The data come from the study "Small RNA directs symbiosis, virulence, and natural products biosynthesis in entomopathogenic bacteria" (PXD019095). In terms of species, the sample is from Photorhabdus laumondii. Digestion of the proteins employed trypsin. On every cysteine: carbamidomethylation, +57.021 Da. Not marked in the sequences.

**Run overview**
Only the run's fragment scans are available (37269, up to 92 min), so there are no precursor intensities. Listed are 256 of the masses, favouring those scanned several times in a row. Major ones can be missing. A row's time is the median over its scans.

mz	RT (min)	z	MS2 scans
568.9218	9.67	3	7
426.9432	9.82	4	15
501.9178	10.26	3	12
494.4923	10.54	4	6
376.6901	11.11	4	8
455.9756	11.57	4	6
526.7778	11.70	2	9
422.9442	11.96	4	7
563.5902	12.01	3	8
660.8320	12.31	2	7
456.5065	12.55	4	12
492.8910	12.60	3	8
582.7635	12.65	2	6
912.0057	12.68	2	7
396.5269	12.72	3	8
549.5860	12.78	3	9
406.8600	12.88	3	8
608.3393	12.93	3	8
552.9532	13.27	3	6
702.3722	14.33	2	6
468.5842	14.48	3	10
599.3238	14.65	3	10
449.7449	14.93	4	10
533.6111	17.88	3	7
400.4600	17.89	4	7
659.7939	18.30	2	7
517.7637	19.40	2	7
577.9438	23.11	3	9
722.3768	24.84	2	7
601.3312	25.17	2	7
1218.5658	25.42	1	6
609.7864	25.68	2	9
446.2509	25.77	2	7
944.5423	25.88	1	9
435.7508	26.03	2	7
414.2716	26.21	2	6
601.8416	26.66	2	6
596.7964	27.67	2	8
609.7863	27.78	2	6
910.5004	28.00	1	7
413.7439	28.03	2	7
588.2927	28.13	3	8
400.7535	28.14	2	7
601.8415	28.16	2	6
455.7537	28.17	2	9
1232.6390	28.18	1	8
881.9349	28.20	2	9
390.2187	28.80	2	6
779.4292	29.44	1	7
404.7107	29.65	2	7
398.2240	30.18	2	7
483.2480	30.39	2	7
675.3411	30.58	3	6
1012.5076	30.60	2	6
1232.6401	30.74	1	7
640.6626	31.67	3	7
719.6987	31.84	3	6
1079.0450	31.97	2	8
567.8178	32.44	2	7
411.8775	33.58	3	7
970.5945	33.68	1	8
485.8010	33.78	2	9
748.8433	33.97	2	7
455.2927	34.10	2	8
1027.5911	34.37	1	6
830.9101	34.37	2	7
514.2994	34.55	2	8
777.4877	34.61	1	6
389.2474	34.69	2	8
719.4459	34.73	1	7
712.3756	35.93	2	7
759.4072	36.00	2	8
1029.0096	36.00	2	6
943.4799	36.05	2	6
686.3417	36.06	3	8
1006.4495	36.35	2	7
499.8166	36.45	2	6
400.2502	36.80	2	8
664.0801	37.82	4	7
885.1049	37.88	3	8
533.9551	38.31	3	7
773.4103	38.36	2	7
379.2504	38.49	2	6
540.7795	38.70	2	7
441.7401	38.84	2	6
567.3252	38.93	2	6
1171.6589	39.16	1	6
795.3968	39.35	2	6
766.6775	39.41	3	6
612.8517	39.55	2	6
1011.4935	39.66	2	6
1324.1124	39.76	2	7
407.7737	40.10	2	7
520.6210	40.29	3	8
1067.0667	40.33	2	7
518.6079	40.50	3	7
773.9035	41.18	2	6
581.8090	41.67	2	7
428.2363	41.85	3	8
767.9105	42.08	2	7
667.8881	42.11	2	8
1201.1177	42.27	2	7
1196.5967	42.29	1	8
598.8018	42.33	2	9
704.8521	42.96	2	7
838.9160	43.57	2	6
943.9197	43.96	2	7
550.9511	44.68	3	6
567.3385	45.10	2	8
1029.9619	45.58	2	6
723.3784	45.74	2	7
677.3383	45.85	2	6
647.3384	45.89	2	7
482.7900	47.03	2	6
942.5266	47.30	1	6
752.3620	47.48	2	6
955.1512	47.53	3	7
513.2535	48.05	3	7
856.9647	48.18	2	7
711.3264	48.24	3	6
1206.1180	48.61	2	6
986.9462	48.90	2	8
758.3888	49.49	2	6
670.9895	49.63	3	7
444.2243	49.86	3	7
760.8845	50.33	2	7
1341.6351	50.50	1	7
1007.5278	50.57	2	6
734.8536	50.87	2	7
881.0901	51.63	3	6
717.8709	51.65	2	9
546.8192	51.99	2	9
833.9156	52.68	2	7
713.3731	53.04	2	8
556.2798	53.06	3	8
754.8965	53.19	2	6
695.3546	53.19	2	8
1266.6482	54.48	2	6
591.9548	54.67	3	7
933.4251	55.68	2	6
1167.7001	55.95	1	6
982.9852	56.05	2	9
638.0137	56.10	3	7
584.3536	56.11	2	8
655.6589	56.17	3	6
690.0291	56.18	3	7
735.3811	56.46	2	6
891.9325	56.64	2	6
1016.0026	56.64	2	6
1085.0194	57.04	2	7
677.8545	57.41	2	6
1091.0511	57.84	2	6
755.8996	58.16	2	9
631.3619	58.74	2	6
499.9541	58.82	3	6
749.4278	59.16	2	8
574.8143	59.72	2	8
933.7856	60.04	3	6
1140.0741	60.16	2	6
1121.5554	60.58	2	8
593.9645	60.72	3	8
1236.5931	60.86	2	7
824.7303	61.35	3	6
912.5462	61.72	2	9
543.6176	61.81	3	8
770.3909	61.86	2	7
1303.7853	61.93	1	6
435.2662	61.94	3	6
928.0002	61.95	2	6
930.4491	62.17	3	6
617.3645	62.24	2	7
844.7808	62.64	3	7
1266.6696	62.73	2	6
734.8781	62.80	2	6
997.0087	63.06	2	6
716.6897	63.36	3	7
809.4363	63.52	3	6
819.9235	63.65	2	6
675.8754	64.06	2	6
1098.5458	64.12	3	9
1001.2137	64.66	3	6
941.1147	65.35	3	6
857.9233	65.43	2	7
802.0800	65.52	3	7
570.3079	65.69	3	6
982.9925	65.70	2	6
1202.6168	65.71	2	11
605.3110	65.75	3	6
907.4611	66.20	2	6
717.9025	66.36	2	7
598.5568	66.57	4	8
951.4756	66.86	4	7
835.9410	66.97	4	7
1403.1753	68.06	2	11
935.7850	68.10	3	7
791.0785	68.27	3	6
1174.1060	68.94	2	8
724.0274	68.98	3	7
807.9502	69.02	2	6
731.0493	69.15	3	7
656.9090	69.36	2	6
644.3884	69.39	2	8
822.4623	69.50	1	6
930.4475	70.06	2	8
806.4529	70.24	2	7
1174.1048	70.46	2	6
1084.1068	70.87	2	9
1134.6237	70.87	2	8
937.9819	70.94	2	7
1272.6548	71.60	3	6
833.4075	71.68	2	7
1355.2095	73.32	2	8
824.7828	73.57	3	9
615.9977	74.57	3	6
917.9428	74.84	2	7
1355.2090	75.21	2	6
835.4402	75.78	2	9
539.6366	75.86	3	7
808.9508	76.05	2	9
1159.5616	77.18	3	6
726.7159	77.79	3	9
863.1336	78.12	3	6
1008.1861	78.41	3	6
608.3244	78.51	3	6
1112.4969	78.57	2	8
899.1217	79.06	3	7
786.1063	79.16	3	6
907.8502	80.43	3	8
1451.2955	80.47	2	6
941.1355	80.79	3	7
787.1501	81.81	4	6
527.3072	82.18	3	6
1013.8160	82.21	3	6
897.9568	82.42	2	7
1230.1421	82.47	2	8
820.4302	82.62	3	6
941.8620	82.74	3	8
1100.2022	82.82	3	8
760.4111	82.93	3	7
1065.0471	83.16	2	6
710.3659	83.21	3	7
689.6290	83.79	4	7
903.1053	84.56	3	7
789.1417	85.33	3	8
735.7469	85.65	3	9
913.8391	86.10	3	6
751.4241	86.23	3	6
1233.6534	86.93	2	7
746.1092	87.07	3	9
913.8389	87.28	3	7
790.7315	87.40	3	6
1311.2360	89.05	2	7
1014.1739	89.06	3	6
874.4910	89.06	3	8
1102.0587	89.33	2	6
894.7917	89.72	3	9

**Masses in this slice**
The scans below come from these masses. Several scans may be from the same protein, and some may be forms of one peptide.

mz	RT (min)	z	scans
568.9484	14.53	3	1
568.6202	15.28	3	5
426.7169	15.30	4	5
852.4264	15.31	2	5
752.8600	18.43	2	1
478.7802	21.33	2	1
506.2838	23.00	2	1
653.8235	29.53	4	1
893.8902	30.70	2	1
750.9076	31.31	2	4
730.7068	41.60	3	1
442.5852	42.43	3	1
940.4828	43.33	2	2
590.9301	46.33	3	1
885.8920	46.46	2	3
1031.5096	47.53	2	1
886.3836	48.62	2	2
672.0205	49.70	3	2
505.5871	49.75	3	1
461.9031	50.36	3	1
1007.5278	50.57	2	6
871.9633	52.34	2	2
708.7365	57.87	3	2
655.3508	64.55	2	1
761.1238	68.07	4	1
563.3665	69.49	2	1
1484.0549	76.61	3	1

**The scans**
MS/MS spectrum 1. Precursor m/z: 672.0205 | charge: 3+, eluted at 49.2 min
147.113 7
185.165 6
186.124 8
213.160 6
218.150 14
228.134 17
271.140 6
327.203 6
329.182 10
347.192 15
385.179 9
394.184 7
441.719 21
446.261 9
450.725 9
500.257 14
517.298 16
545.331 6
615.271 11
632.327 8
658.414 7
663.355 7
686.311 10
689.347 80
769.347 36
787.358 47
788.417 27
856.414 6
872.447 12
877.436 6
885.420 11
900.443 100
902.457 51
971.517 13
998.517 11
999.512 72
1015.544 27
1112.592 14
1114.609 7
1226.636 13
Matched peaks:
147.113 → y1+
218.150 → y2+
347.192 → y3+
446.261 → y4+
517.298 → y5+
632.327 → y6+
689.347 → y7+
788.417 → y8+
902.457 → y9+
1015.544 → y10+
1114.609 → y11+
615.271 → b5+
686.311 → b6+
787.358 → b7+
394.184 → b7++
900.443 → b8+
450.725 → b8++
999.512 → b9+
1112.592 → b10+
1226.636 → b11+
663.355 → b12++
329.182 → y3-H2O+
998.517 → y10-NH3+
769.347 → b7-H2O+
385.179 → b7-H2O++
441.719 → b8-H2O++
872.447 → a8+
971.517 → a9+
185.165 → int. LV-CO
213.160 → int. LV
228.134 → int. LN
271.140 → int. NVG
327.203 → int. VLN
Top candidate: DRVEDATLVLNVGDAVEAK, 0.99
Source protein: 30S ribosomal protein S1 (rpsA, A0A6L9JGS6)

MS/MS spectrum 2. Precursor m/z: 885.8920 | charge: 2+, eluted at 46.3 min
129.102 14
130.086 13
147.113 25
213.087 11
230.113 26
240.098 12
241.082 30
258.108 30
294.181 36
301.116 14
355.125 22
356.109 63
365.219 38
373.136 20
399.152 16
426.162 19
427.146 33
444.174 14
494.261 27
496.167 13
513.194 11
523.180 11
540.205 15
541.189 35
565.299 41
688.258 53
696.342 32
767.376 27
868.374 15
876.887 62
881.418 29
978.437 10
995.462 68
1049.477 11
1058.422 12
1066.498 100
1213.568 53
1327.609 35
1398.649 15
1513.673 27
Matched peaks:
147.113 → y1+
294.181 → y2+
365.219 → y3+
494.261 → y4+
565.299 → y5+
696.342 → y6+
767.376 → y7+
881.418 → y8+
995.462 → y9+
1066.498 → y10+
1213.568 → y11+
1327.609 → y12+
1398.649 → y13+
1513.673 → y14+
258.108 → b2+
373.136 → b3+
444.174 → b4+
129.102 → y1-H2O+
130.086 → y1-NH3+
978.437 → y9-NH3+
1049.477 → y10-NH3+
240.098 → b2-H2O+
241.082 → b2-NH3+
355.125 → b3-H2O+
356.109 → b3-NH3+
426.162 → b4-H2O+
427.146 → b4-NH3+
540.205 → b5-H2O+
541.189 → b5-NH3+
688.258 → b6-NH3+
1058.422 → b10-NH3+
230.113 → a2+
876.887 → prec-H2O++
301.116 → int. DAN
Top candidate: QEDANFANNAMAEAFK, 0.99
Source protein: 30S ribosomal protein S1 (rpsA, A0A6L9JGS6)

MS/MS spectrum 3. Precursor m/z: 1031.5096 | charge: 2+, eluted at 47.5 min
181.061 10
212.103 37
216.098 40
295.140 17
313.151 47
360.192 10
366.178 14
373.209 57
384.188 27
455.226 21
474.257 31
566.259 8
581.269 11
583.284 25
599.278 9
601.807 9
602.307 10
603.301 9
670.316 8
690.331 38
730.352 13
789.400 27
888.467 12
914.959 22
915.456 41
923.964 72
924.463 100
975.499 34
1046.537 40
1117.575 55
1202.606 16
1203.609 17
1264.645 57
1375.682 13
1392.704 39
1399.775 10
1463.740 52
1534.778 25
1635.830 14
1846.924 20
Matched peaks:
373.209 → y3+
474.257 → y4+
603.301 → y5+
690.331 → y6+
789.400 → y7+
888.467 → y8+
975.499 → y9+
1046.537 → y10+
1117.575 → y11+
1264.645 → y12+
1392.704 → y13+
1463.740 → y14+
1534.778 → y15+
1635.830 → y16+
1846.924 → y18+
923.964 → y18++
216.098 → b2+
313.151 → b3+
599.278 → b6+
670.316 → b7+
1375.682 → y13-NH3+
914.959 → y18-H2O++
915.456 → y18-NH3++
295.140 → b3-H2O+
581.269 → b6-H2O+
212.103 → int. PN
384.188 → int. PNTA
455.226 → int. PNTAA
583.284 → int. PNTAAQ
924.463 → y18++ isotope
Top candidate: SQPNTAAQFAASVVSETPEK, 0.99
Source protein: Dual-specificity RNA methyltransferase RlmN (rlmN, Q7N709)

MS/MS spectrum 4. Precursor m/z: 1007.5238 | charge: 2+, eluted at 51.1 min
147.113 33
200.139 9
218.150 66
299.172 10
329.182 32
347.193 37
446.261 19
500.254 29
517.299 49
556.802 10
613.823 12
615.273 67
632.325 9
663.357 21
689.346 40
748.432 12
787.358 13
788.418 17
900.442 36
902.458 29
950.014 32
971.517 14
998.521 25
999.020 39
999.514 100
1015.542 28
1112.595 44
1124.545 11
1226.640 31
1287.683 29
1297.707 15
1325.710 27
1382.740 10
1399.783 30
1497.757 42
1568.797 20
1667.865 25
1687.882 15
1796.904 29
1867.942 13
The same neutral mass as scan 1, at another charge, but 2 min later. Shared peaks include that scan's y3+, y4+, y5+, y6+, y7+, y8+, y9+ and y10+.
Matched peaks:
147.113 → y1+
218.150 → y2+
347.193 → y3+
446.261 → y4+
517.299 → y5+
632.325 → y6+
689.346 → y7+
788.418 → y8+
902.458 → y9+
1015.542 → y10+
1399.783 → y14+
950.014 → y18++
615.273 → b5+
787.358 → b7+
900.442 → b8+
999.514 → b9+
1112.595 → b10+
556.802 → b10++
1226.640 → b11+
613.823 → b11++
1325.710 → b12+
663.357 → b12++
1382.740 → b13+
1497.757 → b14+
1568.797 → b15+
1667.865 → b16+
1796.904 → b17+
1867.942 → b18+
200.139 → y2-H2O+
329.182 → y3-H2O+
971.517 → a9+
1297.707 → a12+
998.521 → prec-H2O++
999.020 → prec-NH3++
500.254 → int. RVED
Top candidate: DRVEDATLVLNVGDAVEAK, 0.99
Source protein: 30S ribosomal protein S1 (rpsA, A0A6L9JGS6)

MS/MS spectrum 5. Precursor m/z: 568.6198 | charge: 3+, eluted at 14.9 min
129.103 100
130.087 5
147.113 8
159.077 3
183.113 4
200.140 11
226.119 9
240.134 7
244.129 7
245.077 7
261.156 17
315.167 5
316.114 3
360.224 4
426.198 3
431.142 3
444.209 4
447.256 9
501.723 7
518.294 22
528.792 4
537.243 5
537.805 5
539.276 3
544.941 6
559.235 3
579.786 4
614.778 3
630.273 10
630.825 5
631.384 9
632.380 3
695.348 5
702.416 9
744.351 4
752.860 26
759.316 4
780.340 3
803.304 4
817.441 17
Matched peaks:
147.113 → y1+
261.156 → y2+
360.224 → y3+
447.256 → y4+
518.294 → y5+
631.384 → y6+
702.416 → y7+
817.441 → y8+
630.825 → y12++
695.348 → y13++
752.860 → y14++
544.941 → y15+++
200.140 → b2+
315.167 → b3+
444.209 → b4+
630.273 → b6+
759.316 → b7+
501.723 → b9++
537.243 → b10++
129.103 → y1-H2O+
130.087 → y1-NH3+
244.129 → y2-NH3+
528.792 → y10-H2O++
744.351 → y14-NH3++
183.113 → b2-NH3+
426.198 → b4-H2O+
159.077 → int. AS
245.077 → int. DE
316.114 → int. DEA
431.142 → int. DEAD
632.380 → y6+ isotope
Top candidate: AKDEADEKDAIASVNK, 0.99
Source protein: 30S ribosomal protein S1 (rpsA, A0A6L9JGS6)

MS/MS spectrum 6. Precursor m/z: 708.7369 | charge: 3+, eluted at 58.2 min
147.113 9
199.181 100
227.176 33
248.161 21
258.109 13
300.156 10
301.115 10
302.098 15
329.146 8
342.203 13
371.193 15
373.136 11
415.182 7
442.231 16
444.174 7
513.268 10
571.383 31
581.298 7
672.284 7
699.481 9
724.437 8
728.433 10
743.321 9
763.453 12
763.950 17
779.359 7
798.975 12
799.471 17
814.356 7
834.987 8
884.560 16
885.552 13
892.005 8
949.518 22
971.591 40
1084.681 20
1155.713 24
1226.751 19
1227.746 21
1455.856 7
Matched peaks: -
Top candidate: unidentified

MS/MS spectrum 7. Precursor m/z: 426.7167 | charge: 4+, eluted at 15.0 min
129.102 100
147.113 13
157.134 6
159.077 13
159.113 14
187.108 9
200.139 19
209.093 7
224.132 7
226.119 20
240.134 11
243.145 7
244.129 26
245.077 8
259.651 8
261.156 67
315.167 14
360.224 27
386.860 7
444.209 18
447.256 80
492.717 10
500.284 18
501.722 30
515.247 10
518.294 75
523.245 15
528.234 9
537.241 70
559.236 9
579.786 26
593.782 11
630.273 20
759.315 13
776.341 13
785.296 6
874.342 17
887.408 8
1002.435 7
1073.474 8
The same neutral mass as scan 5, at another charge and at about the same time. The peaks in common include scan 5's b7+, b9++, b10++, y1+, y2+, y3+, y4+ and y5+.
Matched peaks:
147.113 → y1+
261.156 → y2+
360.224 → y3+
447.256 → y4+
224.132 → y4++
518.294 → y5+
259.651 → y5++
200.139 → b2+
315.167 → b3+
444.209 → b4+
515.247 → b5+
630.273 → b6+
759.315 → b7+
887.408 → b8+
1002.435 → b9+
501.722 → b9++
1073.474 → b10+
537.241 → b10++
593.782 → b11++
129.102 → y1-H2O+
243.145 → y2-H2O+
244.129 → y2-NH3+
500.284 → y5-H2O+
492.717 → b9-H2O++
528.234 → b10-H2O++
159.077 → int. AS
159.113 → int. SV-CO
187.108 → int. SV
245.077 → int. DE
Top candidate: AKDEADEKDAIASVNK, 0.99
Source protein: 30S ribosomal protein S1 (rpsA, A0A6L9JGS6)

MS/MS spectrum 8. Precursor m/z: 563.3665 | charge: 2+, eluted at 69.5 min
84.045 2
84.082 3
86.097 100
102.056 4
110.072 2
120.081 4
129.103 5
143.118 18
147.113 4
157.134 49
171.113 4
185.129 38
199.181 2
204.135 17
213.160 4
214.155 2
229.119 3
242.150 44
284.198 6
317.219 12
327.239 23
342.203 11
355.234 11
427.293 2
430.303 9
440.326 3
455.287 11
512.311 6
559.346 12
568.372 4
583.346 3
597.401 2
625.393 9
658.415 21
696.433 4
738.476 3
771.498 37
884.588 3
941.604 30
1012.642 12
Matched peaks:
147.113 → y1+
204.135 → y2+
317.219 → y3+
430.303 → y4+
559.346 → y5+
658.415 → y6+
771.498 → y7+
884.588 → y8+
941.604 → y9+
1012.642 → y10+
185.129 → b2+
242.150 → b3+
355.234 → b4+
696.433 → b7+
129.103 → y1-H2O+
157.134 → a2+
214.155 → a3+
327.239 → a4+
143.118 → int. GI-CO
171.113 → int. GI
213.160 → int. LV
229.119 → int. VE
284.198 → int. GIL
342.203 → int. LVE
455.287 → int. ILVE
84.045 → imm. E-H2O
84.082 → imm. K-NH3
86.097 → imm. L/I
102.056 → imm. E
Top candidate: LAGILVELIGK, 0.99
Source protein: Bifunctional ligase/repressor BirA (birA, A0A6L9JXJ1)

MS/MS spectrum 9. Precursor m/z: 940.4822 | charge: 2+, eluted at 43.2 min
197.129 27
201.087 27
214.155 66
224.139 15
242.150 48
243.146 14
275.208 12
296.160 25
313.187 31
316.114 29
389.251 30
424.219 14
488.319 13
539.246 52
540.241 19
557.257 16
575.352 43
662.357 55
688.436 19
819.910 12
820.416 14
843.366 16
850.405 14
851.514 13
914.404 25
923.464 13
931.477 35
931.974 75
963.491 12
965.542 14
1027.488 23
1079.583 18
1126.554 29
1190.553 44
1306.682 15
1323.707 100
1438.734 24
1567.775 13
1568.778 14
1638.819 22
Matched peaks:
275.208 → y2+
389.251 → y3+
488.319 → y4+
575.352 → y5+
688.436 → y6+
965.542 → y8+
1079.583 → y9+
1323.707 → y11+
662.357 → y11++
1438.734 → y12+
1567.775 → y13+
1638.819 → y14+
819.910 → y14++
242.150 → b2+
313.187 → b3+
557.257 → b5+
1306.682 → y11-NH3+
224.139 → b2-H2O+
296.160 → b3-NH3+
424.219 → b4-H2O+
539.246 → b5-H2O+
214.155 → a2+
931.477 → prec-H2O++
931.974 → prec-NH3++
201.087 → int. AE
243.146 → int. NK
316.114 → int. AED
540.241 → b5-H2O+ isotope
820.416 → y14++ isotope
1568.778 → y13+ isotope
Top candidate: QLAEDPFNNYLSVNKK, 0.99
Source protein: 30S ribosomal protein S1 (rpsA, A0A6L9JGS6)
Further peaks fit a co-eluting peptide: YDANNIYLAAM[+15.9949]YGETR [z=2] - y7+ 843.366, y8+ 914.404, y9+ 1027.488, y10+ 1190.553

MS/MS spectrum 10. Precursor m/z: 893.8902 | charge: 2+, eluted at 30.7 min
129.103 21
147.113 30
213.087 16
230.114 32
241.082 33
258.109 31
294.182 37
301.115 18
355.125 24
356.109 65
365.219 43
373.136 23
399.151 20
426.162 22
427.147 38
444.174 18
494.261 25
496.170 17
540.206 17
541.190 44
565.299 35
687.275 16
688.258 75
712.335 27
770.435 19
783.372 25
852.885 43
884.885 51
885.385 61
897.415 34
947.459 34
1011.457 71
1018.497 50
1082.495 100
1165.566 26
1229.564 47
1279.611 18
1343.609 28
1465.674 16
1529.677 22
Compared with scan 2, this peptide measures about 16.00 Da heavier. The peaks in common include that scan's b2+, b3+, b4+, y1+, y2+, y3+, y4+ and y5+. Moved by the same mass: scan 2's y6+ to 712.335, y7+ to 783.372, y8+ to 897.415, y9+ to 1011.457, y10+ to 1082.495.
Matched peaks:
147.113 → y1+
294.182 → y2+
365.219 → y3+
494.261 → y4+
565.299 → y5+
712.335 → y6+
783.372 → y7+
897.415 → y8+
1011.457 → y9+
1082.495 → y10+
1229.564 → y11+
1343.609 → y12+
1529.677 → y14+
258.109 → b2+
373.136 → b3+
444.174 → b4+
129.103 → y1-H2O+
947.459 → y9-CH4SO+
1018.497 → y10-CH4SO+
1165.566 → y11-CH4SO+
1279.611 → y12-CH4SO+
1465.674 → y14-CH4SO+
241.082 → b2-NH3+
355.125 → b3-H2O+
356.109 → b3-NH3+
426.162 → b4-H2O+
427.147 → b4-NH3+
540.206 → b5-H2O+
541.190 → b5-NH3+
687.275 → b6-H2O+
688.258 → b6-NH3+
230.114 → a2+
884.885 → prec-H2O++
885.385 → prec-NH3++
301.115 → int. DAN
Top candidate: QEDANFANNAM[+15.9949]AEAFK, 0.99
Source protein: 30S ribosomal protein S1 (rpsA, A0A6L9JGS6)

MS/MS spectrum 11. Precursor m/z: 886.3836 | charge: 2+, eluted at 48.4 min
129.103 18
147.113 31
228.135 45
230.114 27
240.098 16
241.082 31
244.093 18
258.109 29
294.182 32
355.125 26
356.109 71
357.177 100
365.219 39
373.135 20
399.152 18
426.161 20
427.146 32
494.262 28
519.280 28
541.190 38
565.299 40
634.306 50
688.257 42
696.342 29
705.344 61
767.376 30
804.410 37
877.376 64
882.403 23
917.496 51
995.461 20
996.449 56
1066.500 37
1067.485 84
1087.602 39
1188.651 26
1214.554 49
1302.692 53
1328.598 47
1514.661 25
Compared with scan 2, this peptide measures about 0.98 Da heavier. Shared peaks include scan 2's b3+, y1+, y2+, y3+, y4+, y5+, y6+ and y7+. Shifted by that mass: that scan's y8+ to 882.403, y9+ to 996.449, y10+ to 1067.485, y11+ to 1214.554, y12+ to 1328.598.
Matched peaks:
147.113 → y1+
294.182 → y2+
365.219 → y3+
494.262 → y4+
565.299 → y5+
696.342 → y6+
767.376 → y7+
882.403 → y8+
996.449 → y9+
1067.485 → y10+
1214.554 → y11+
1328.598 → y12+
1514.661 → y14+
258.109 → b2+
373.135 → b3+
129.103 → y1-H2O+
240.098 → b2-H2O+
241.082 → b2-NH3+
355.125 → b3-H2O+
356.109 → b3-NH3+
426.161 → b4-H2O+
427.146 → b4-NH3+
541.190 → b5-NH3+
688.257 → b6-NH3+
230.114 → a2+
877.376 → prec-H2O++
Top candidate: QEDANFANN[+0.9840]AMAEAFK, 0.95
Source protein: 30S ribosomal protein S1 (rpsA, A0A6L9JGS6)

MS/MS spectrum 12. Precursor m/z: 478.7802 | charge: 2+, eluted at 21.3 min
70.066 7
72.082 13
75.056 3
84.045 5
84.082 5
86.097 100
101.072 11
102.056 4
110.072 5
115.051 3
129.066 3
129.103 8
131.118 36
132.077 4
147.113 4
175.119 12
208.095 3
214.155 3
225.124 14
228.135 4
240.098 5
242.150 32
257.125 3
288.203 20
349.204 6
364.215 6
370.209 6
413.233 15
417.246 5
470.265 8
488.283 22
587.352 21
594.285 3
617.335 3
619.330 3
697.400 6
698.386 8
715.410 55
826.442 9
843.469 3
Matched peaks:
175.119 → y1+
288.203 → y2+
417.246 → y3+
488.283 → y4+
587.352 → y5+
715.410 → y6+
843.469 → y7+
242.150 → b2+
370.209 → b3+
697.400 → y6-H2O+
698.386 → y6-NH3+
349.204 → y6-H2O++
826.442 → y7-NH3+
413.233 → y7-H2O++
225.124 → b2-NH3+
214.155 → a2+
470.265 → prec-NH3++
228.135 → int. QV
257.125 → int. QQ
72.082 → imm. V
84.045 → imm. E-H2O
86.097 → imm. L/I
101.072 → imm. Q
102.056 → imm. E
Top candidate: LQQVAEIR, 0.99
Source protein: Dual-specificity RNA methyltransferase RlmN (rlmN, Q7N709)

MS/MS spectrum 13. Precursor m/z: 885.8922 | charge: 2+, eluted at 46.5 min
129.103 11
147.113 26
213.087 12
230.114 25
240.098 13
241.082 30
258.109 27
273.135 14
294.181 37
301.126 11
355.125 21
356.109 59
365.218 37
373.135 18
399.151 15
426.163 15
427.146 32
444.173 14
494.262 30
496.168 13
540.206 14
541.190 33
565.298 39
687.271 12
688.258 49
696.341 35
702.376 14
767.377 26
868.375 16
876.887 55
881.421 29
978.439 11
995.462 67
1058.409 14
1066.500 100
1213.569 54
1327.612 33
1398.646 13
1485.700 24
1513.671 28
Same precursor as scan 2 and at about the same time. Shared peaks include scan 2's y7+, y8+, y9+, y10+, y11+, y12+, y13+ and y14+.
Matched peaks:
147.113 → y1+
294.181 → y2+
365.218 → y3+
494.262 → y4+
565.298 → y5+
696.341 → y6+
767.377 → y7+
881.421 → y8+
995.462 → y9+
1066.500 → y10+
1213.569 → y11+
1327.612 → y12+
1398.646 → y13+
1513.671 → y14+
258.109 → b2+
373.135 → b3+
444.173 → b4+
129.103 → y1-H2O+
978.439 → y9-NH3+
240.098 → b2-H2O+
241.082 → b2-NH3+
355.125 → b3-H2O+
356.109 → b3-NH3+
426.163 → b4-H2O+
427.146 → b4-NH3+
540.206 → b5-H2O+
541.190 → b5-NH3+
687.271 → b6-H2O+
688.258 → b6-NH3+
1058.409 → b10-NH3+
230.114 → a2+
876.887 → prec-H2O++
Top candidate: QEDANFANNAMAEAFK, 0.99
Source protein: 30S ribosomal protein S1 (rpsA, A0A6L9JGS6)

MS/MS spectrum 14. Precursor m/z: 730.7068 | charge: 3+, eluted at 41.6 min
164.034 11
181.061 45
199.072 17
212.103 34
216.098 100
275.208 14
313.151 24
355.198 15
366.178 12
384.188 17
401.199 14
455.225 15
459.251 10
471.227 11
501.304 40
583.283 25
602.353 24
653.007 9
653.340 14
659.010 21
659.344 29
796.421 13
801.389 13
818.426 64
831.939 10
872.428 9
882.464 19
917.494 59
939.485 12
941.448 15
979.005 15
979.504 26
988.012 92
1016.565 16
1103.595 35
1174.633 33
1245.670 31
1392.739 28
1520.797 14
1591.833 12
Relative to scan 3, this peptide measures about 128.09 Da heavier. Shared peaks include that scan's b2+ and b3+. Shifted by that mass: that scan's y3+ to 501.304 (y4+ here), y4+ to 602.353 (y5+ here), y6+ to 818.426 (y7+ here), y7+ to 917.494 (y8+ here), y8+ to 1016.565 (y9+ here).
Matched peaks:
275.208 → y2+
501.304 → y4+
602.353 → y5+
818.426 → y7+
917.494 → y8+
459.251 → y8++
1016.565 → y9+
1103.595 → y10+
1174.633 → y11+
1245.670 → y12+
1392.739 → y13+
1520.797 → y14+
1591.833 → y15+
796.421 → y15++
831.939 → y16++
882.464 → y17++
939.485 → y18++
988.012 → y19++
659.010 → y19+++
216.098 → b2+
313.151 → b3+
979.005 → y19-H2O++
979.504 → y19-NH3++
199.072 → b2-NH3+
212.103 → int. PN
355.198 → int. PEK
384.188 → int. PNTA
455.225 → int. PNTAA
583.283 → int. PNTAAQ
659.344 → y19+++ isotope
Top candidate: SQPNTAAQFAASVVSETPEKK, 0.99
Source protein: Dual-specificity RNA methyltransferase RlmN (rlmN, Q7N709)

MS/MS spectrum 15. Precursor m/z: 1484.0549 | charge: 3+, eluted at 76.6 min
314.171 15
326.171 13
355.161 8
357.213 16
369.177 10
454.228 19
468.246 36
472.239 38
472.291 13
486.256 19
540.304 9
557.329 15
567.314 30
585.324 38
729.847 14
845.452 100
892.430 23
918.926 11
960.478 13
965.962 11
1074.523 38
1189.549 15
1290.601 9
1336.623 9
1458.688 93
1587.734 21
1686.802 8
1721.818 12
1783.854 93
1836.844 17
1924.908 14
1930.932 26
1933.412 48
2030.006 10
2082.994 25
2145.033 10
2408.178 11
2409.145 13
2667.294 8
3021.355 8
Matched peaks: -
Top candidate: no peptide assigned

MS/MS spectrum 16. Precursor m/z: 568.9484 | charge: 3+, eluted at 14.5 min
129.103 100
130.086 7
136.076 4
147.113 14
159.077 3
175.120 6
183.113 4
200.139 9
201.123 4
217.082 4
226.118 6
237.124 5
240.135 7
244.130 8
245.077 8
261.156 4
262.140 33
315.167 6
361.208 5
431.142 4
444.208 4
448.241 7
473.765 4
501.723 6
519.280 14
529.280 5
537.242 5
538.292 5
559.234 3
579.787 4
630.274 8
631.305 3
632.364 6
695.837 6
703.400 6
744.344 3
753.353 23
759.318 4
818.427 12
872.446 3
Relative to scan 7, the neutral mass is about 0.99 Da heavier. Shared peaks include that scan's b2+, b3+, b4+, b6+, b7+, b9++, b10++ and y1+. Shifted by that mass: that scan's y2+ to 262.140, y3+ to 361.208, y4+ to 448.241, y5+ to 519.280.
Matched peaks:
147.113 → y1+
262.140 → y2+
361.208 → y3+
448.241 → y4+
519.280 → y5+
632.364 → y6+
703.400 → y7+
818.427 → y8+
473.765 → y9++
695.837 → y13++
753.353 → y14++
200.139 → b2+
315.167 → b3+
444.208 → b4+
630.274 → b6+
759.318 → b7+
501.723 → b9++
537.242 → b10++
129.103 → y1-H2O+
130.086 → y1-NH3+
244.130 → y2-H2O+
529.280 → y10-H2O++
744.344 → y14-H2O++
183.113 → b2-NH3+
159.077 → int. AS
217.082 → int. DE-CO
245.077 → int. DE
431.142 → int. DEAD
Top candidate: AKDEADEKDAIASVN[+0.9840]K, 0.98
Source protein: 30S ribosomal protein S1 (rpsA, A0A6L9JGS6)

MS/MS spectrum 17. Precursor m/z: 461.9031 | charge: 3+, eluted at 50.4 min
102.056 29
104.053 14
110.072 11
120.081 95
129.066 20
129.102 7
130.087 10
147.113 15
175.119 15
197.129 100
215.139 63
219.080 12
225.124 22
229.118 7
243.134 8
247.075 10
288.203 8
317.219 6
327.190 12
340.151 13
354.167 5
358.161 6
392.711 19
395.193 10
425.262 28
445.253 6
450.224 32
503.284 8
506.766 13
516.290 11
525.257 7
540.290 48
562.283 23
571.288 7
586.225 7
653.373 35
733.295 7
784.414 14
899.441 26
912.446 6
Matched peaks:
175.119 → y1+
288.203 → y2+
425.262 → y3+
540.290 → y4+
653.373 → y5+
327.190 → y5++
784.414 → y6+
392.711 → y6++
899.441 → y7+
450.224 → y7++
506.766 → y8++
571.288 → y9++
243.134 → b2+
562.283 → y9-H2O++
225.124 → b2-H2O+
354.167 → b3-H2O+
102.056 → a1+
215.139 → a2+
219.080 → int. DM-CO
229.118 → int. LD
247.075 → int. DM
340.151 → int. ELD-H2O
358.161 → int. ELD
104.053 → imm. M
110.072 → imm. H
Top candidate: EIELDMIDHLR, 0.99
Source protein: Coproporphyrinogen-III oxidase (hemN, A0A6L9JLI4)
Further peaks fit a co-eluting peptide: FDAHDFFADAVK [z=3] - y1+ 147.113, y3+ 317.219, y5+ 503.284, b5+ 586.225, b6+ 733.295, y8+ 912.446

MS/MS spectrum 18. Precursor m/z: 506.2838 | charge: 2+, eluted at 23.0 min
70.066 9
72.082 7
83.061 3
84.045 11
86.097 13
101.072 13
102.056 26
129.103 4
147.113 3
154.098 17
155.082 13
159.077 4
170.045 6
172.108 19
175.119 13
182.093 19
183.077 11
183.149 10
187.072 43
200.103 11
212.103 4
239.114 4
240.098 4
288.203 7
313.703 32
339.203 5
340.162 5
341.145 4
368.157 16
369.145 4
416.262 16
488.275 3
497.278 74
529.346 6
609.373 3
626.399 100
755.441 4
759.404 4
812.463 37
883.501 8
Matched peaks:
175.119 → y1+
288.203 → y2+
416.262 → y3+
529.346 → y4+
626.399 → y5+
313.703 → y5++
755.441 → y6+
812.463 → y7+
883.501 → y8+
200.103 → b2+
609.373 → y5-NH3+
182.093 → b2-H2O+
183.077 → b2-NH3+
239.114 → b3-H2O+
240.098 → b3-NH3+
368.157 → b4-H2O+
369.145 → b4-NH3+
101.072 → a1+
172.108 → a2+
497.278 → prec-H2O++
159.077 → int. GE-CO
187.072 → int. GE
339.203 → int. PIQ
70.066 → imm. P
84.045 → imm. E-H2O
86.097 → imm. L/I
102.056 → imm. E
Top candidate: QAGEPIQIR, 0.99
Source protein: Dual-specificity RNA methyltransferase RlmN (rlmN, Q7N709)

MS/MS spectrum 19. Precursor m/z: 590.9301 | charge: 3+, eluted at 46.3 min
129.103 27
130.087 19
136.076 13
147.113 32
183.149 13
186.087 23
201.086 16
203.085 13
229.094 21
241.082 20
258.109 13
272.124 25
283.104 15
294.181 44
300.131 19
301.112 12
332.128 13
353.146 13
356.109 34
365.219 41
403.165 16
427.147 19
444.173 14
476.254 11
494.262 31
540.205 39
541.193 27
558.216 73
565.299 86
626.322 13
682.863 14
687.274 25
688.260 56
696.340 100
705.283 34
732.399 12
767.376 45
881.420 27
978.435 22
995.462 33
Same neutral mass as scan 2, in a different charge state and at about the same time. Recurring here: that scan's y2+, y3+, y4+, y5+, y6+, y7+, y8+ and y9+.
Matched peaks:
147.113 → y1+
294.181 → y2+
365.219 → y3+
494.262 → y4+
565.299 → y5+
696.340 → y6+
767.376 → y7+
881.420 → y8+
995.462 → y9+
258.109 → b2+
444.173 → b4+
558.216 → b5+
705.283 → b6+
129.103 → y1-H2O+
130.087 → y1-NH3+
476.254 → y4-H2O+
978.435 → y9-NH3+
241.082 → b2-NH3+
356.109 → b3-NH3+
427.147 → b4-NH3+
540.205 → b5-H2O+
541.193 → b5-NH3+
687.274 → b6-H2O+
688.260 → b6-NH3+
186.087 → int. AN
201.086 → int. AE
203.085 → int. AM
229.094 → int. NN
272.124 → int. AEA
300.131 → int. ANN
301.112 → int. DAN
332.128 → int. MAE
403.165 → int. AMAE
Top candidate: QEDANFANNAMAEAFK, 0.99
Source protein: 30S ribosomal protein S1 (rpsA, A0A6L9JGS6)

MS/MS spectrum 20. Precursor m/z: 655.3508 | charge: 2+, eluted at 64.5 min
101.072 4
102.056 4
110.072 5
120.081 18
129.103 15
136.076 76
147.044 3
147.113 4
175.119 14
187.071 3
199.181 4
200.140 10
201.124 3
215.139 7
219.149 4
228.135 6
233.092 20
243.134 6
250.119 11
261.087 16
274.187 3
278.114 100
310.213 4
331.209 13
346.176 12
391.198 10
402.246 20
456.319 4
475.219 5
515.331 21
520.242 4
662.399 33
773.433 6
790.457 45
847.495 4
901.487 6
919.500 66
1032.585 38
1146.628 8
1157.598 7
Matched peaks:
175.119 → y1+
274.187 → y2+
331.209 → y3+
402.246 → y4+
515.331 → y5+
662.399 → y6+
790.457 → y7+
919.500 → y8+
1032.585 → y9+
1146.628 → y10+
278.114 → b2+
391.198 → b3+
520.242 → b4+
773.433 → y7-NH3+
901.487 → y8-H2O+
261.087 → b2-NH3+
250.119 → a2+
200.140 → int. NI-CO
215.139 → int. IE-CO
228.135 → int. NI
243.134 → int. IE
101.072 → imm. Q
102.056 → imm. E
120.081 → imm. F
136.076 → imm. Y
Top candidate: YNIEQFLAGVR, 0.99
Source protein: Dual-specificity RNA methyltransferase RlmN (rlmN, Q7N709)

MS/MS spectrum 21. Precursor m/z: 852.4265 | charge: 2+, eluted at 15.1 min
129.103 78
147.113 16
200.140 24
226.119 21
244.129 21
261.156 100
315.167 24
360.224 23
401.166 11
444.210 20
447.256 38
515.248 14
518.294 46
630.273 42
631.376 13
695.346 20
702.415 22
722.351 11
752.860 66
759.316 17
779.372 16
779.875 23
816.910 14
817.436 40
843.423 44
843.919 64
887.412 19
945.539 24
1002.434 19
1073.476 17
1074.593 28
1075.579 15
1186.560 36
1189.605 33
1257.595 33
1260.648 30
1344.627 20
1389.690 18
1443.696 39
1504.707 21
Same neutral mass as scan 7, at another charge and at about the same time. Recurring here: scan 7's b8+, b9+, b10+, y1+, y2+, y3+, y4+ and y5+.
Matched peaks:
147.113 → y1+
261.156 → y2+
360.224 → y3+
447.256 → y4+
518.294 → y5+
631.376 → y6+
702.415 → y7+
817.436 → y8+
945.539 → y9+
1189.605 → y11+
1260.648 → y12+
1389.690 → y13+
695.346 → y13++
1504.707 → y14+
752.860 → y14++
816.910 → y15++
200.140 → b2+
315.167 → b3+
444.210 → b4+
515.248 → b5+
630.273 → b6+
759.316 → b7+
887.412 → b8+
1002.434 → b9+
1073.476 → b10+
1186.560 → b11+
1257.595 → b12+
1344.627 → b13+
1443.696 → b14+
722.351 → b14++
779.372 → b15++
129.103 → y1-H2O+
244.129 → y2-NH3+
843.423 → prec-H2O++
843.919 → prec-NH3++
779.875 → b15++ isotope
Top candidate: AKDEADEKDAIASVNK, 0.99
Source protein: 30S ribosomal protein S1 (rpsA, A0A6L9JGS6)

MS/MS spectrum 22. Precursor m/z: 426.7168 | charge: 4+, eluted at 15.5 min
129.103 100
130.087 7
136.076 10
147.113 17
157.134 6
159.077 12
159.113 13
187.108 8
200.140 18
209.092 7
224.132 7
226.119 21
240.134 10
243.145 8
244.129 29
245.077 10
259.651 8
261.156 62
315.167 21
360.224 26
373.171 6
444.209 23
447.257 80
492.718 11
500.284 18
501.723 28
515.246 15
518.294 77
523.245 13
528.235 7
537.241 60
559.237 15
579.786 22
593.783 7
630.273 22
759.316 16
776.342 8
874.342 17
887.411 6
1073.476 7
Same neutral mass as scan 21, at another charge and at about the same time. Shared peaks include scan 21's b7+, b8+, b10+, y1+, y2+, y3+, y4+ and y5+.
Matched peaks:
147.113 → y1+
261.156 → y2+
360.224 → y3+
447.257 → y4+
224.132 → y4++
518.294 → y5+
259.651 → y5++
200.140 → b2+
315.167 → b3+
444.209 → b4+
515.246 → b5+
630.273 → b6+
759.316 → b7+
887.411 → b8+
501.723 → b9++
1073.476 → b10+
537.241 → b10++
593.783 → b11++
129.103 → y1-H2O+
130.087 → y1-NH3+
243.145 → y2-H2O+
244.129 → y2-NH3+
500.284 → y5-H2O+
492.718 → b9-H2O++
528.235 → b10-H2O++
159.077 → int. AS
159.113 → int. SV-CO
187.108 → int. SV
245.077 → int. DE
373.171 → int. KDE
Top candidate: AKDEADEKDAIASVNK, 0.99
Source protein: 30S ribosomal protein S1 (rpsA, A0A6L9JGS6)

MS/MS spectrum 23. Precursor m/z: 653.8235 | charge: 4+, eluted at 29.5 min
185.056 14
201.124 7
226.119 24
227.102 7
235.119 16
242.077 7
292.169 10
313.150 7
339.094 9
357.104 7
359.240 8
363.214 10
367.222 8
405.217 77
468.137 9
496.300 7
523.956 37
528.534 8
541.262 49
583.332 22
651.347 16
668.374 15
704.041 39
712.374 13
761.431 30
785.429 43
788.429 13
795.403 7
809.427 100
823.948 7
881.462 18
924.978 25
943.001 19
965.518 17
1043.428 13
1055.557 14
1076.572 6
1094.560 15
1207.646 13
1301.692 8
Matched peaks: -
Top candidate: no confident match

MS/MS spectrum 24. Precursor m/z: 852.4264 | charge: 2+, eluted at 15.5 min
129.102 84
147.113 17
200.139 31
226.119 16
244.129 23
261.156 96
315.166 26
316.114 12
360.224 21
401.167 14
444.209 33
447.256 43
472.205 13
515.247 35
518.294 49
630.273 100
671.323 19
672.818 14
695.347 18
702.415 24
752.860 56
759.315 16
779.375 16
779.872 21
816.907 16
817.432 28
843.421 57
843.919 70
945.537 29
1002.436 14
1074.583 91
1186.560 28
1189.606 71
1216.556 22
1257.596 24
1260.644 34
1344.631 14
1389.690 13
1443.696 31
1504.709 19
The same neutral mass as scan 22, in a different charge state and at about the same time. The peaks in common include that scan's b5+, b6+, b7+, y1+, y2+, y3+, y4+ and y5+.
Matched peaks:
147.113 → y1+
261.156 → y2+
360.224 → y3+
447.256 → y4+
518.294 → y5+
702.415 → y7+
945.537 → y9+
1074.583 → y10+
1189.606 → y11+
1260.644 → y12+
1389.690 → y13+
695.347 → y13++
1504.709 → y14+
752.860 → y14++
816.907 → y15++
200.139 → b2+
315.166 → b3+
444.209 → b4+
515.247 → b5+
630.273 → b6+
759.315 → b7+
1002.436 → b9+
1186.560 → b11+
1257.596 → b12+
1344.631 → b13+
672.818 → b13++
1443.696 → b14+
779.375 → b15++
129.102 → y1-H2O+
244.129 → y2-NH3+
843.421 → prec-H2O++
843.919 → prec-NH3++
316.114 → int. DEA
779.872 → b15++ isotope
Top candidate: AKDEADEKDAIASVNK, 0.99
Source protein: 30S ribosomal protein S1 (rpsA, A0A6L9JGS6)

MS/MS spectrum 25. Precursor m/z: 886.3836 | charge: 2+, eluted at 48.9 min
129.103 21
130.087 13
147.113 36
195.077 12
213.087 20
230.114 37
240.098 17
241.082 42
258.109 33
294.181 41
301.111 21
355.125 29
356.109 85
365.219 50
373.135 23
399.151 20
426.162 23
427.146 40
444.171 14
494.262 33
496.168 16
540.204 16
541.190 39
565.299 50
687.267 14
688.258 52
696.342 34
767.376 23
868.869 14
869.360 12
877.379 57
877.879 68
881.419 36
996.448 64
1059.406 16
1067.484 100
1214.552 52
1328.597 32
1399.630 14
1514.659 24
The same precursor as scan 11. A modification may sit on another residue here, which would move the fragments between the two sites. Recurring here: scan 11's y5+, y6+, y7+, y9+, y10+, y11+, y12+ and y14+.
Matched peaks:
147.113 → y1+
294.181 → y2+
365.219 → y3+
494.262 → y4+
565.299 → y5+
696.342 → y6+
767.376 → y7+
881.419 → y8+
996.448 → y9+
1067.484 → y10+
1214.552 → y11+
1328.597 → y12+
1399.630 → y13+
1514.659 → y14+
258.109 → b2+
373.135 → b3+
444.171 → b4+
129.103 → y1-H2O+
130.087 → y1-NH3+
240.098 → b2-H2O+
241.082 → b2-NH3+
355.125 → b3-H2O+
356.109 → b3-NH3+
426.162 → b4-H2O+
427.146 → b4-NH3+
540.204 → b5-H2O+
541.190 → b5-NH3+
687.267 → b6-H2O+
688.258 → b6-NH3+
1059.406 → b10-NH3+
230.114 → a2+
877.379 → prec-H2O++
877.879 → prec-NH3++
301.111 → int. DAN
Top candidate: QEDANFAN[+0.9840]NAMAEAFK, 0.95
Source protein: 30S ribosomal protein S1 (rpsA, A0A6L9JGS6)

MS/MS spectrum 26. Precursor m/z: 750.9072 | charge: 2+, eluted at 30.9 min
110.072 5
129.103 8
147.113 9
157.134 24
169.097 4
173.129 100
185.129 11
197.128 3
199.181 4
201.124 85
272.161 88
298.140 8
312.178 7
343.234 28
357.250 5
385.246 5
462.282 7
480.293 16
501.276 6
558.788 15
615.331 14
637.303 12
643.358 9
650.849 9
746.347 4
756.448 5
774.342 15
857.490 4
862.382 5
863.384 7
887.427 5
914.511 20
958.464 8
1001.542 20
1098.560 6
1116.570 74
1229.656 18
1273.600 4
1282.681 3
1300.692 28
Matched peaks: -
Top candidate: no reliable match

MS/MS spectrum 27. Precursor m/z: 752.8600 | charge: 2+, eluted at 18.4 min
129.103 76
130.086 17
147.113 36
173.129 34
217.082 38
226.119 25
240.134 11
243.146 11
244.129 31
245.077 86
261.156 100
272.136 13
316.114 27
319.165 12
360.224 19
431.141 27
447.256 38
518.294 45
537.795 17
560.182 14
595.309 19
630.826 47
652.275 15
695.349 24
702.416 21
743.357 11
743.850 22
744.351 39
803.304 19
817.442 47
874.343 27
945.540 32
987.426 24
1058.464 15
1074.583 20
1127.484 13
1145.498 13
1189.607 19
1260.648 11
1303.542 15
Relative to scan 5, the neutral mass is about 199.13 Da lighter. Recurring here: scan 5's y2+, y3+, y4+, y5+, y7+, y8+, y12++ and y13++. Shifted by that mass: that scan's b4+ to 245.077 (b2+ here), b6+ to 431.141 (b4+ here), b7+ to 560.182 (b5+ here).
Matched peaks:
147.113 → y1+
261.156 → y2+
360.224 → y3+
447.256 → y4+
518.294 → y5+
702.416 → y7+
817.442 → y8+
945.540 → y9+
1074.583 → y10+
537.795 → y10++
1189.607 → y11+
595.309 → y11++
1260.648 → y12+
630.826 → y12++
695.349 → y13++
245.077 → b2+
316.114 → b3+
431.141 → b4+
560.182 → b5+
803.304 → b7+
874.343 → b8+
987.426 → b9+
1058.464 → b10+
1145.498 → b11+
129.103 → y1-H2O+
130.086 → y1-NH3+
243.146 → y2-H2O+
244.129 → y2-NH3+
1127.484 → b11-H2O+
217.082 → a2+
743.850 → prec-H2O++
744.351 → prec-NH3++
Top candidate: DEADEKDAIASVNK, 0.99
Source protein: 30S ribosomal protein S1 (rpsA, A0A6L9JGS6)

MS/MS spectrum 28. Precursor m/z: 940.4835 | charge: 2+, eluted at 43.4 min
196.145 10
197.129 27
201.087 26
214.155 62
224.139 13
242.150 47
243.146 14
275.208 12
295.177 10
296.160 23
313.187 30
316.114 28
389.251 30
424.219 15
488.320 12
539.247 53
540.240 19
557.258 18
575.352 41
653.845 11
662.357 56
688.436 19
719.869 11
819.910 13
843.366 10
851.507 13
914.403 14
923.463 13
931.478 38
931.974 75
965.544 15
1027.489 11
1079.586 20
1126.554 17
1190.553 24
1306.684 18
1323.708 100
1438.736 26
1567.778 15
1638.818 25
Same precursor as scan 9 and at about the same time. The peaks in common include that scan's y8+, y9+, y11+, y11++, y12+, y13+, y14+ and y14++.
Matched peaks:
275.208 → y2+
389.251 → y3+
488.320 → y4+
575.352 → y5+
688.436 → y6+
851.507 → y7+
965.544 → y8+
1079.586 → y9+
1323.708 → y11+
662.357 → y11++
1438.736 → y12+
719.869 → y12++
1567.778 → y13+
1638.818 → y14+
819.910 → y14++
242.150 → b2+
313.187 → b3+
557.258 → b5+
1306.684 → y11-NH3+
653.845 → y11-NH3++
224.139 → b2-H2O+
295.177 → b3-H2O+
296.160 → b3-NH3+
424.219 → b4-H2O+
539.247 → b5-H2O+
214.155 → a2+
931.478 → prec-H2O++
931.974 → prec-NH3++
201.087 → int. AE
243.146 → int. NK
316.114 → int. AED
Top candidate: QLAEDPFNNYLSVNKK, 0.99
Source protein: 30S ribosomal protein S1 (rpsA, A0A6L9JGS6)
Further peaks fit a co-eluting peptide: YDANNIYLAAM[+15.9949]YGETR [z=2] - y7+ 843.366, y8+ 914.403, y9+ 1027.489, y10+ 1190.553

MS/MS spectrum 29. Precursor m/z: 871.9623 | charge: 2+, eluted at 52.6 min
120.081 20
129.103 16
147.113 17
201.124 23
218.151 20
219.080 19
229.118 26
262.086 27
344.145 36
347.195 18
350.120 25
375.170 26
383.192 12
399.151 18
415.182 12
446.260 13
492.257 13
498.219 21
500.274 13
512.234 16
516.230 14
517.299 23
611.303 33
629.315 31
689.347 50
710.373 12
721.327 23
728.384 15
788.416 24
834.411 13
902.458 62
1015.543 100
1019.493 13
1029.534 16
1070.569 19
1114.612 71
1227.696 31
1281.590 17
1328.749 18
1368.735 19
Compared with scan 4, this peptide measures about 271.12 Da lighter. Recurring here: that scan's y2+, y3+, y4+, y5+, y7+, y8+, y9+ and y10+. Shifted by that mass: scan 4's b5+ to 344.145 (b3+ here), b7+ to 516.230 (b5+ here), b8+ to 629.315 (b6+ here), b9+ to 728.384 (b7+ here).
Matched peaks:
147.113 → y1+
218.151 → y2+
347.195 → y3+
446.260 → y4+
517.299 → y5+
689.347 → y7+
788.416 → y8+
902.458 → y9+
1015.543 → y10+
1114.612 → y11+
1227.696 → y12+
1328.749 → y13+
229.118 → b2+
344.145 → b3+
415.182 → b4+
516.230 → b5+
629.315 → b6+
728.384 → b7+
129.103 → y1-H2O+
500.274 → y5-NH3+
498.219 → b5-H2O+
611.303 → b6-H2O+
710.373 → b7-H2O+
201.124 → a2+
Top candidate: VEDATLVLNVGDAVEAK, 0.99
Source protein: 30S ribosomal protein S1 (rpsA, A0A6L9JGS6)

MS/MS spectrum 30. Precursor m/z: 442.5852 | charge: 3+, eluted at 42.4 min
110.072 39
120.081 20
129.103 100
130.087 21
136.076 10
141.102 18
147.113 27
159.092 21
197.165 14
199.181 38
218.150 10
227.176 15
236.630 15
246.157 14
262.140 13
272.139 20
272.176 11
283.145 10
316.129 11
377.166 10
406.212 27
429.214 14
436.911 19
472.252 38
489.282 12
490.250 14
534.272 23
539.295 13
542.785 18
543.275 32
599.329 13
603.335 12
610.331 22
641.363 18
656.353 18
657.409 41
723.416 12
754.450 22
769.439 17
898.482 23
Matched peaks:
147.113 → y1+
218.150 → y2+
406.212 → y4+
543.275 → y5+
272.139 → y5++
656.353 → y6+
769.439 → y7+
898.482 → y8+
542.785 → y9++
599.329 → y10++
489.282 → b8++
129.103 → y1-H2O+
130.087 → y1-NH3+
534.272 → y9-NH3++
539.295 → b4-H2O+
436.911 → prec-NH3+++
199.181 → int. LL-CO
227.176 → int. LL
316.129 → int. WE
429.214 → int. LWE
110.072 → imm. H
159.092 → imm. W
Top candidate: KLWELLHGMAK, 0.99
Source protein: Isocitrate lyase (aceA, A0A6L9JMX0)

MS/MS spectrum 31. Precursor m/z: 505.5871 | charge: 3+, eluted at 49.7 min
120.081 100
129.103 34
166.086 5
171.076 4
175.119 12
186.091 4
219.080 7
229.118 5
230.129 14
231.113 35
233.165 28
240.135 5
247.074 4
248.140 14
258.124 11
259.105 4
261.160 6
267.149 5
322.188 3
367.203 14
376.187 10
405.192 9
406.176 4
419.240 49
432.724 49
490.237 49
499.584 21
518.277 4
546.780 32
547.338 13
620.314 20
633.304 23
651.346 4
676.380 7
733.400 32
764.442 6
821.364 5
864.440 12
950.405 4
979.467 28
Matched peaks:
175.119 → y1+
322.188 → y2+
419.240 → y3+
547.338 → y4+
676.380 → y5+
733.400 → y6+
367.203 → y6++
864.440 → y7+
432.724 → y7++
979.467 → y8+
490.237 → y8++
546.780 → y9++
620.314 → y10++
258.124 → b2-H2O+
259.105 → b2-NH3+
405.192 → b3-H2O+
406.176 → b3-NH3+
518.277 → b4-H2O+
633.304 → b5-H2O+
821.364 → b7-H2O+
950.405 → b8-H2O+
248.140 → a2+
499.584 → prec-H2O+++
219.080 → int. DM-CO
229.118 → int. ID
233.165 → int. FI-CO
247.074 → int. DM
261.160 → int. FI
376.187 → int. FID
120.081 → imm. F
Top candidate: QFFIDMGEKPFR, 0.99
Source protein: Dual-specificity RNA methyltransferase RlmN (rlmN, Q7N709)

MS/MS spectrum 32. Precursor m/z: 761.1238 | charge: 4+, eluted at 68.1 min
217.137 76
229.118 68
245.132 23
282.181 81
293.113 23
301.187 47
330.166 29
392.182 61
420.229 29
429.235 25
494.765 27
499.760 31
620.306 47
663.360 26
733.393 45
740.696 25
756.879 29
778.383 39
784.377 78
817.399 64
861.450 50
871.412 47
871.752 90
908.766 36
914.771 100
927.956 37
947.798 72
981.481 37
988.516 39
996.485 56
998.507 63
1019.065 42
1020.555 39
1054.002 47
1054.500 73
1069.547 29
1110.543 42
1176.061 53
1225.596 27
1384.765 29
Matched peaks:
420.229 → y3+
620.306 → y5+
733.393 → y6+
861.450 → y7+
998.507 → y8+
499.760 → y8++
1069.547 → y9+
756.879 → y13++
871.412 → y15++
927.956 → y16++
996.485 → y17++
1054.002 → y18++
1110.543 → y19++
740.696 → y19+++
1176.061 → y20++
784.377 → y20+++
1225.596 → y21++
817.399 → y21+++
871.752 → y22+++
914.771 → y23+++
947.798 → y24+++
981.481 → y25+++
429.235 → b4+
282.181 → b3-H2O+
217.137 → int. ML-CO
229.118 → int. VE
245.132 → int. ML
293.113 → int. EY
330.166 → int. TVE
392.182 → int. VEY
1054.500 → y18++ isotope
Top candidate: VTVEYVMLDHINDSVEQAHQLAECLK, 0.99
Source protein: Dual-specificity RNA methyltransferase RlmN (rlmN, Q7N709)

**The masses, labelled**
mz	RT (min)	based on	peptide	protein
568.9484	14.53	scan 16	AKDEADEKDAIASVN[+0.9840]K	rpsA
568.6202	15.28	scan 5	AKDEADEKDAIASVNK	rpsA
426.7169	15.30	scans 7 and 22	AKDEADEKDAIASVNK	rpsA
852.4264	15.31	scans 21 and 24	AKDEADEKDAIASVNK	rpsA
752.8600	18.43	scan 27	DEADEKDAIASVNK	rpsA
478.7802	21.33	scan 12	LQQVAEIR	rlmN
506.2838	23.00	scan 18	QAGEPIQIR	rlmN
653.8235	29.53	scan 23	unlabelled	-
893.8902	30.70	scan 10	QEDANFANNAM[+15.9949]AEAFK	rpsA
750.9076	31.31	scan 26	unlabelled	-
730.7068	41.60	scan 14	SQPNTAAQFAASVVSETPEKK	rlmN
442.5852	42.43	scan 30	KLWELLHGMAK	aceA
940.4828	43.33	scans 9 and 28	QLAEDPFNNYLSVNKK	rpsA
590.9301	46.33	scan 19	QEDANFANNAMAEAFK	rpsA
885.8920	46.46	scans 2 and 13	QEDANFANNAMAEAFK	rpsA
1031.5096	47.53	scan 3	SQPNTAAQFAASVVSETPEK	rlmN
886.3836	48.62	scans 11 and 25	QEDANFAN[+0.9840]NAMAEAFK	rpsA
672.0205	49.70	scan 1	DRVEDATLVLNVGDAVEAK	rpsA
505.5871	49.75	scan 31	QFFIDMGEKPFR	rlmN
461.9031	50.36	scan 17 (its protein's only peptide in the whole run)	EIELDMIDHLR	hemN (rests on one peptide)
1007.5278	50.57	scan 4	DRVEDATLVLNVGDAVEAK	rpsA
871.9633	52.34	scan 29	VEDATLVLNVGDAVEAK	rpsA
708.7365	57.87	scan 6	unlabelled	-
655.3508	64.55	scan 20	YNIEQFLAGVR	rlmN
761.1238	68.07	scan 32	VTVEYVMLDHINDSVEQAHQLAECLK	rlmN
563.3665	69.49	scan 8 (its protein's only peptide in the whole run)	LAGILVELIGK	birA (rests on one peptide)
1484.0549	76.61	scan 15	unlabelled	-

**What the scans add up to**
- Scans 1, 2, 4, 5, 7, 9, 10, 11, 13, 16, 19, 21, 22, 24, 25, 27, 28 and 29: 6 peptides of 30S ribosomal protein S1 (rpsA, A0A6L9JGS6). These scans cover residues 435-450, 486-504 and 521-552 of its 557 residues.
- Scans 3, 12, 14, 18, 20, 31 and 32: 7 peptides of Dual-specificity RNA methyltransferase RlmN (rlmN, Q7N709). These scans cover residues 2-22, 38-49, 79-86, 260-270, 283-308 and 382-390 of its 392 residues.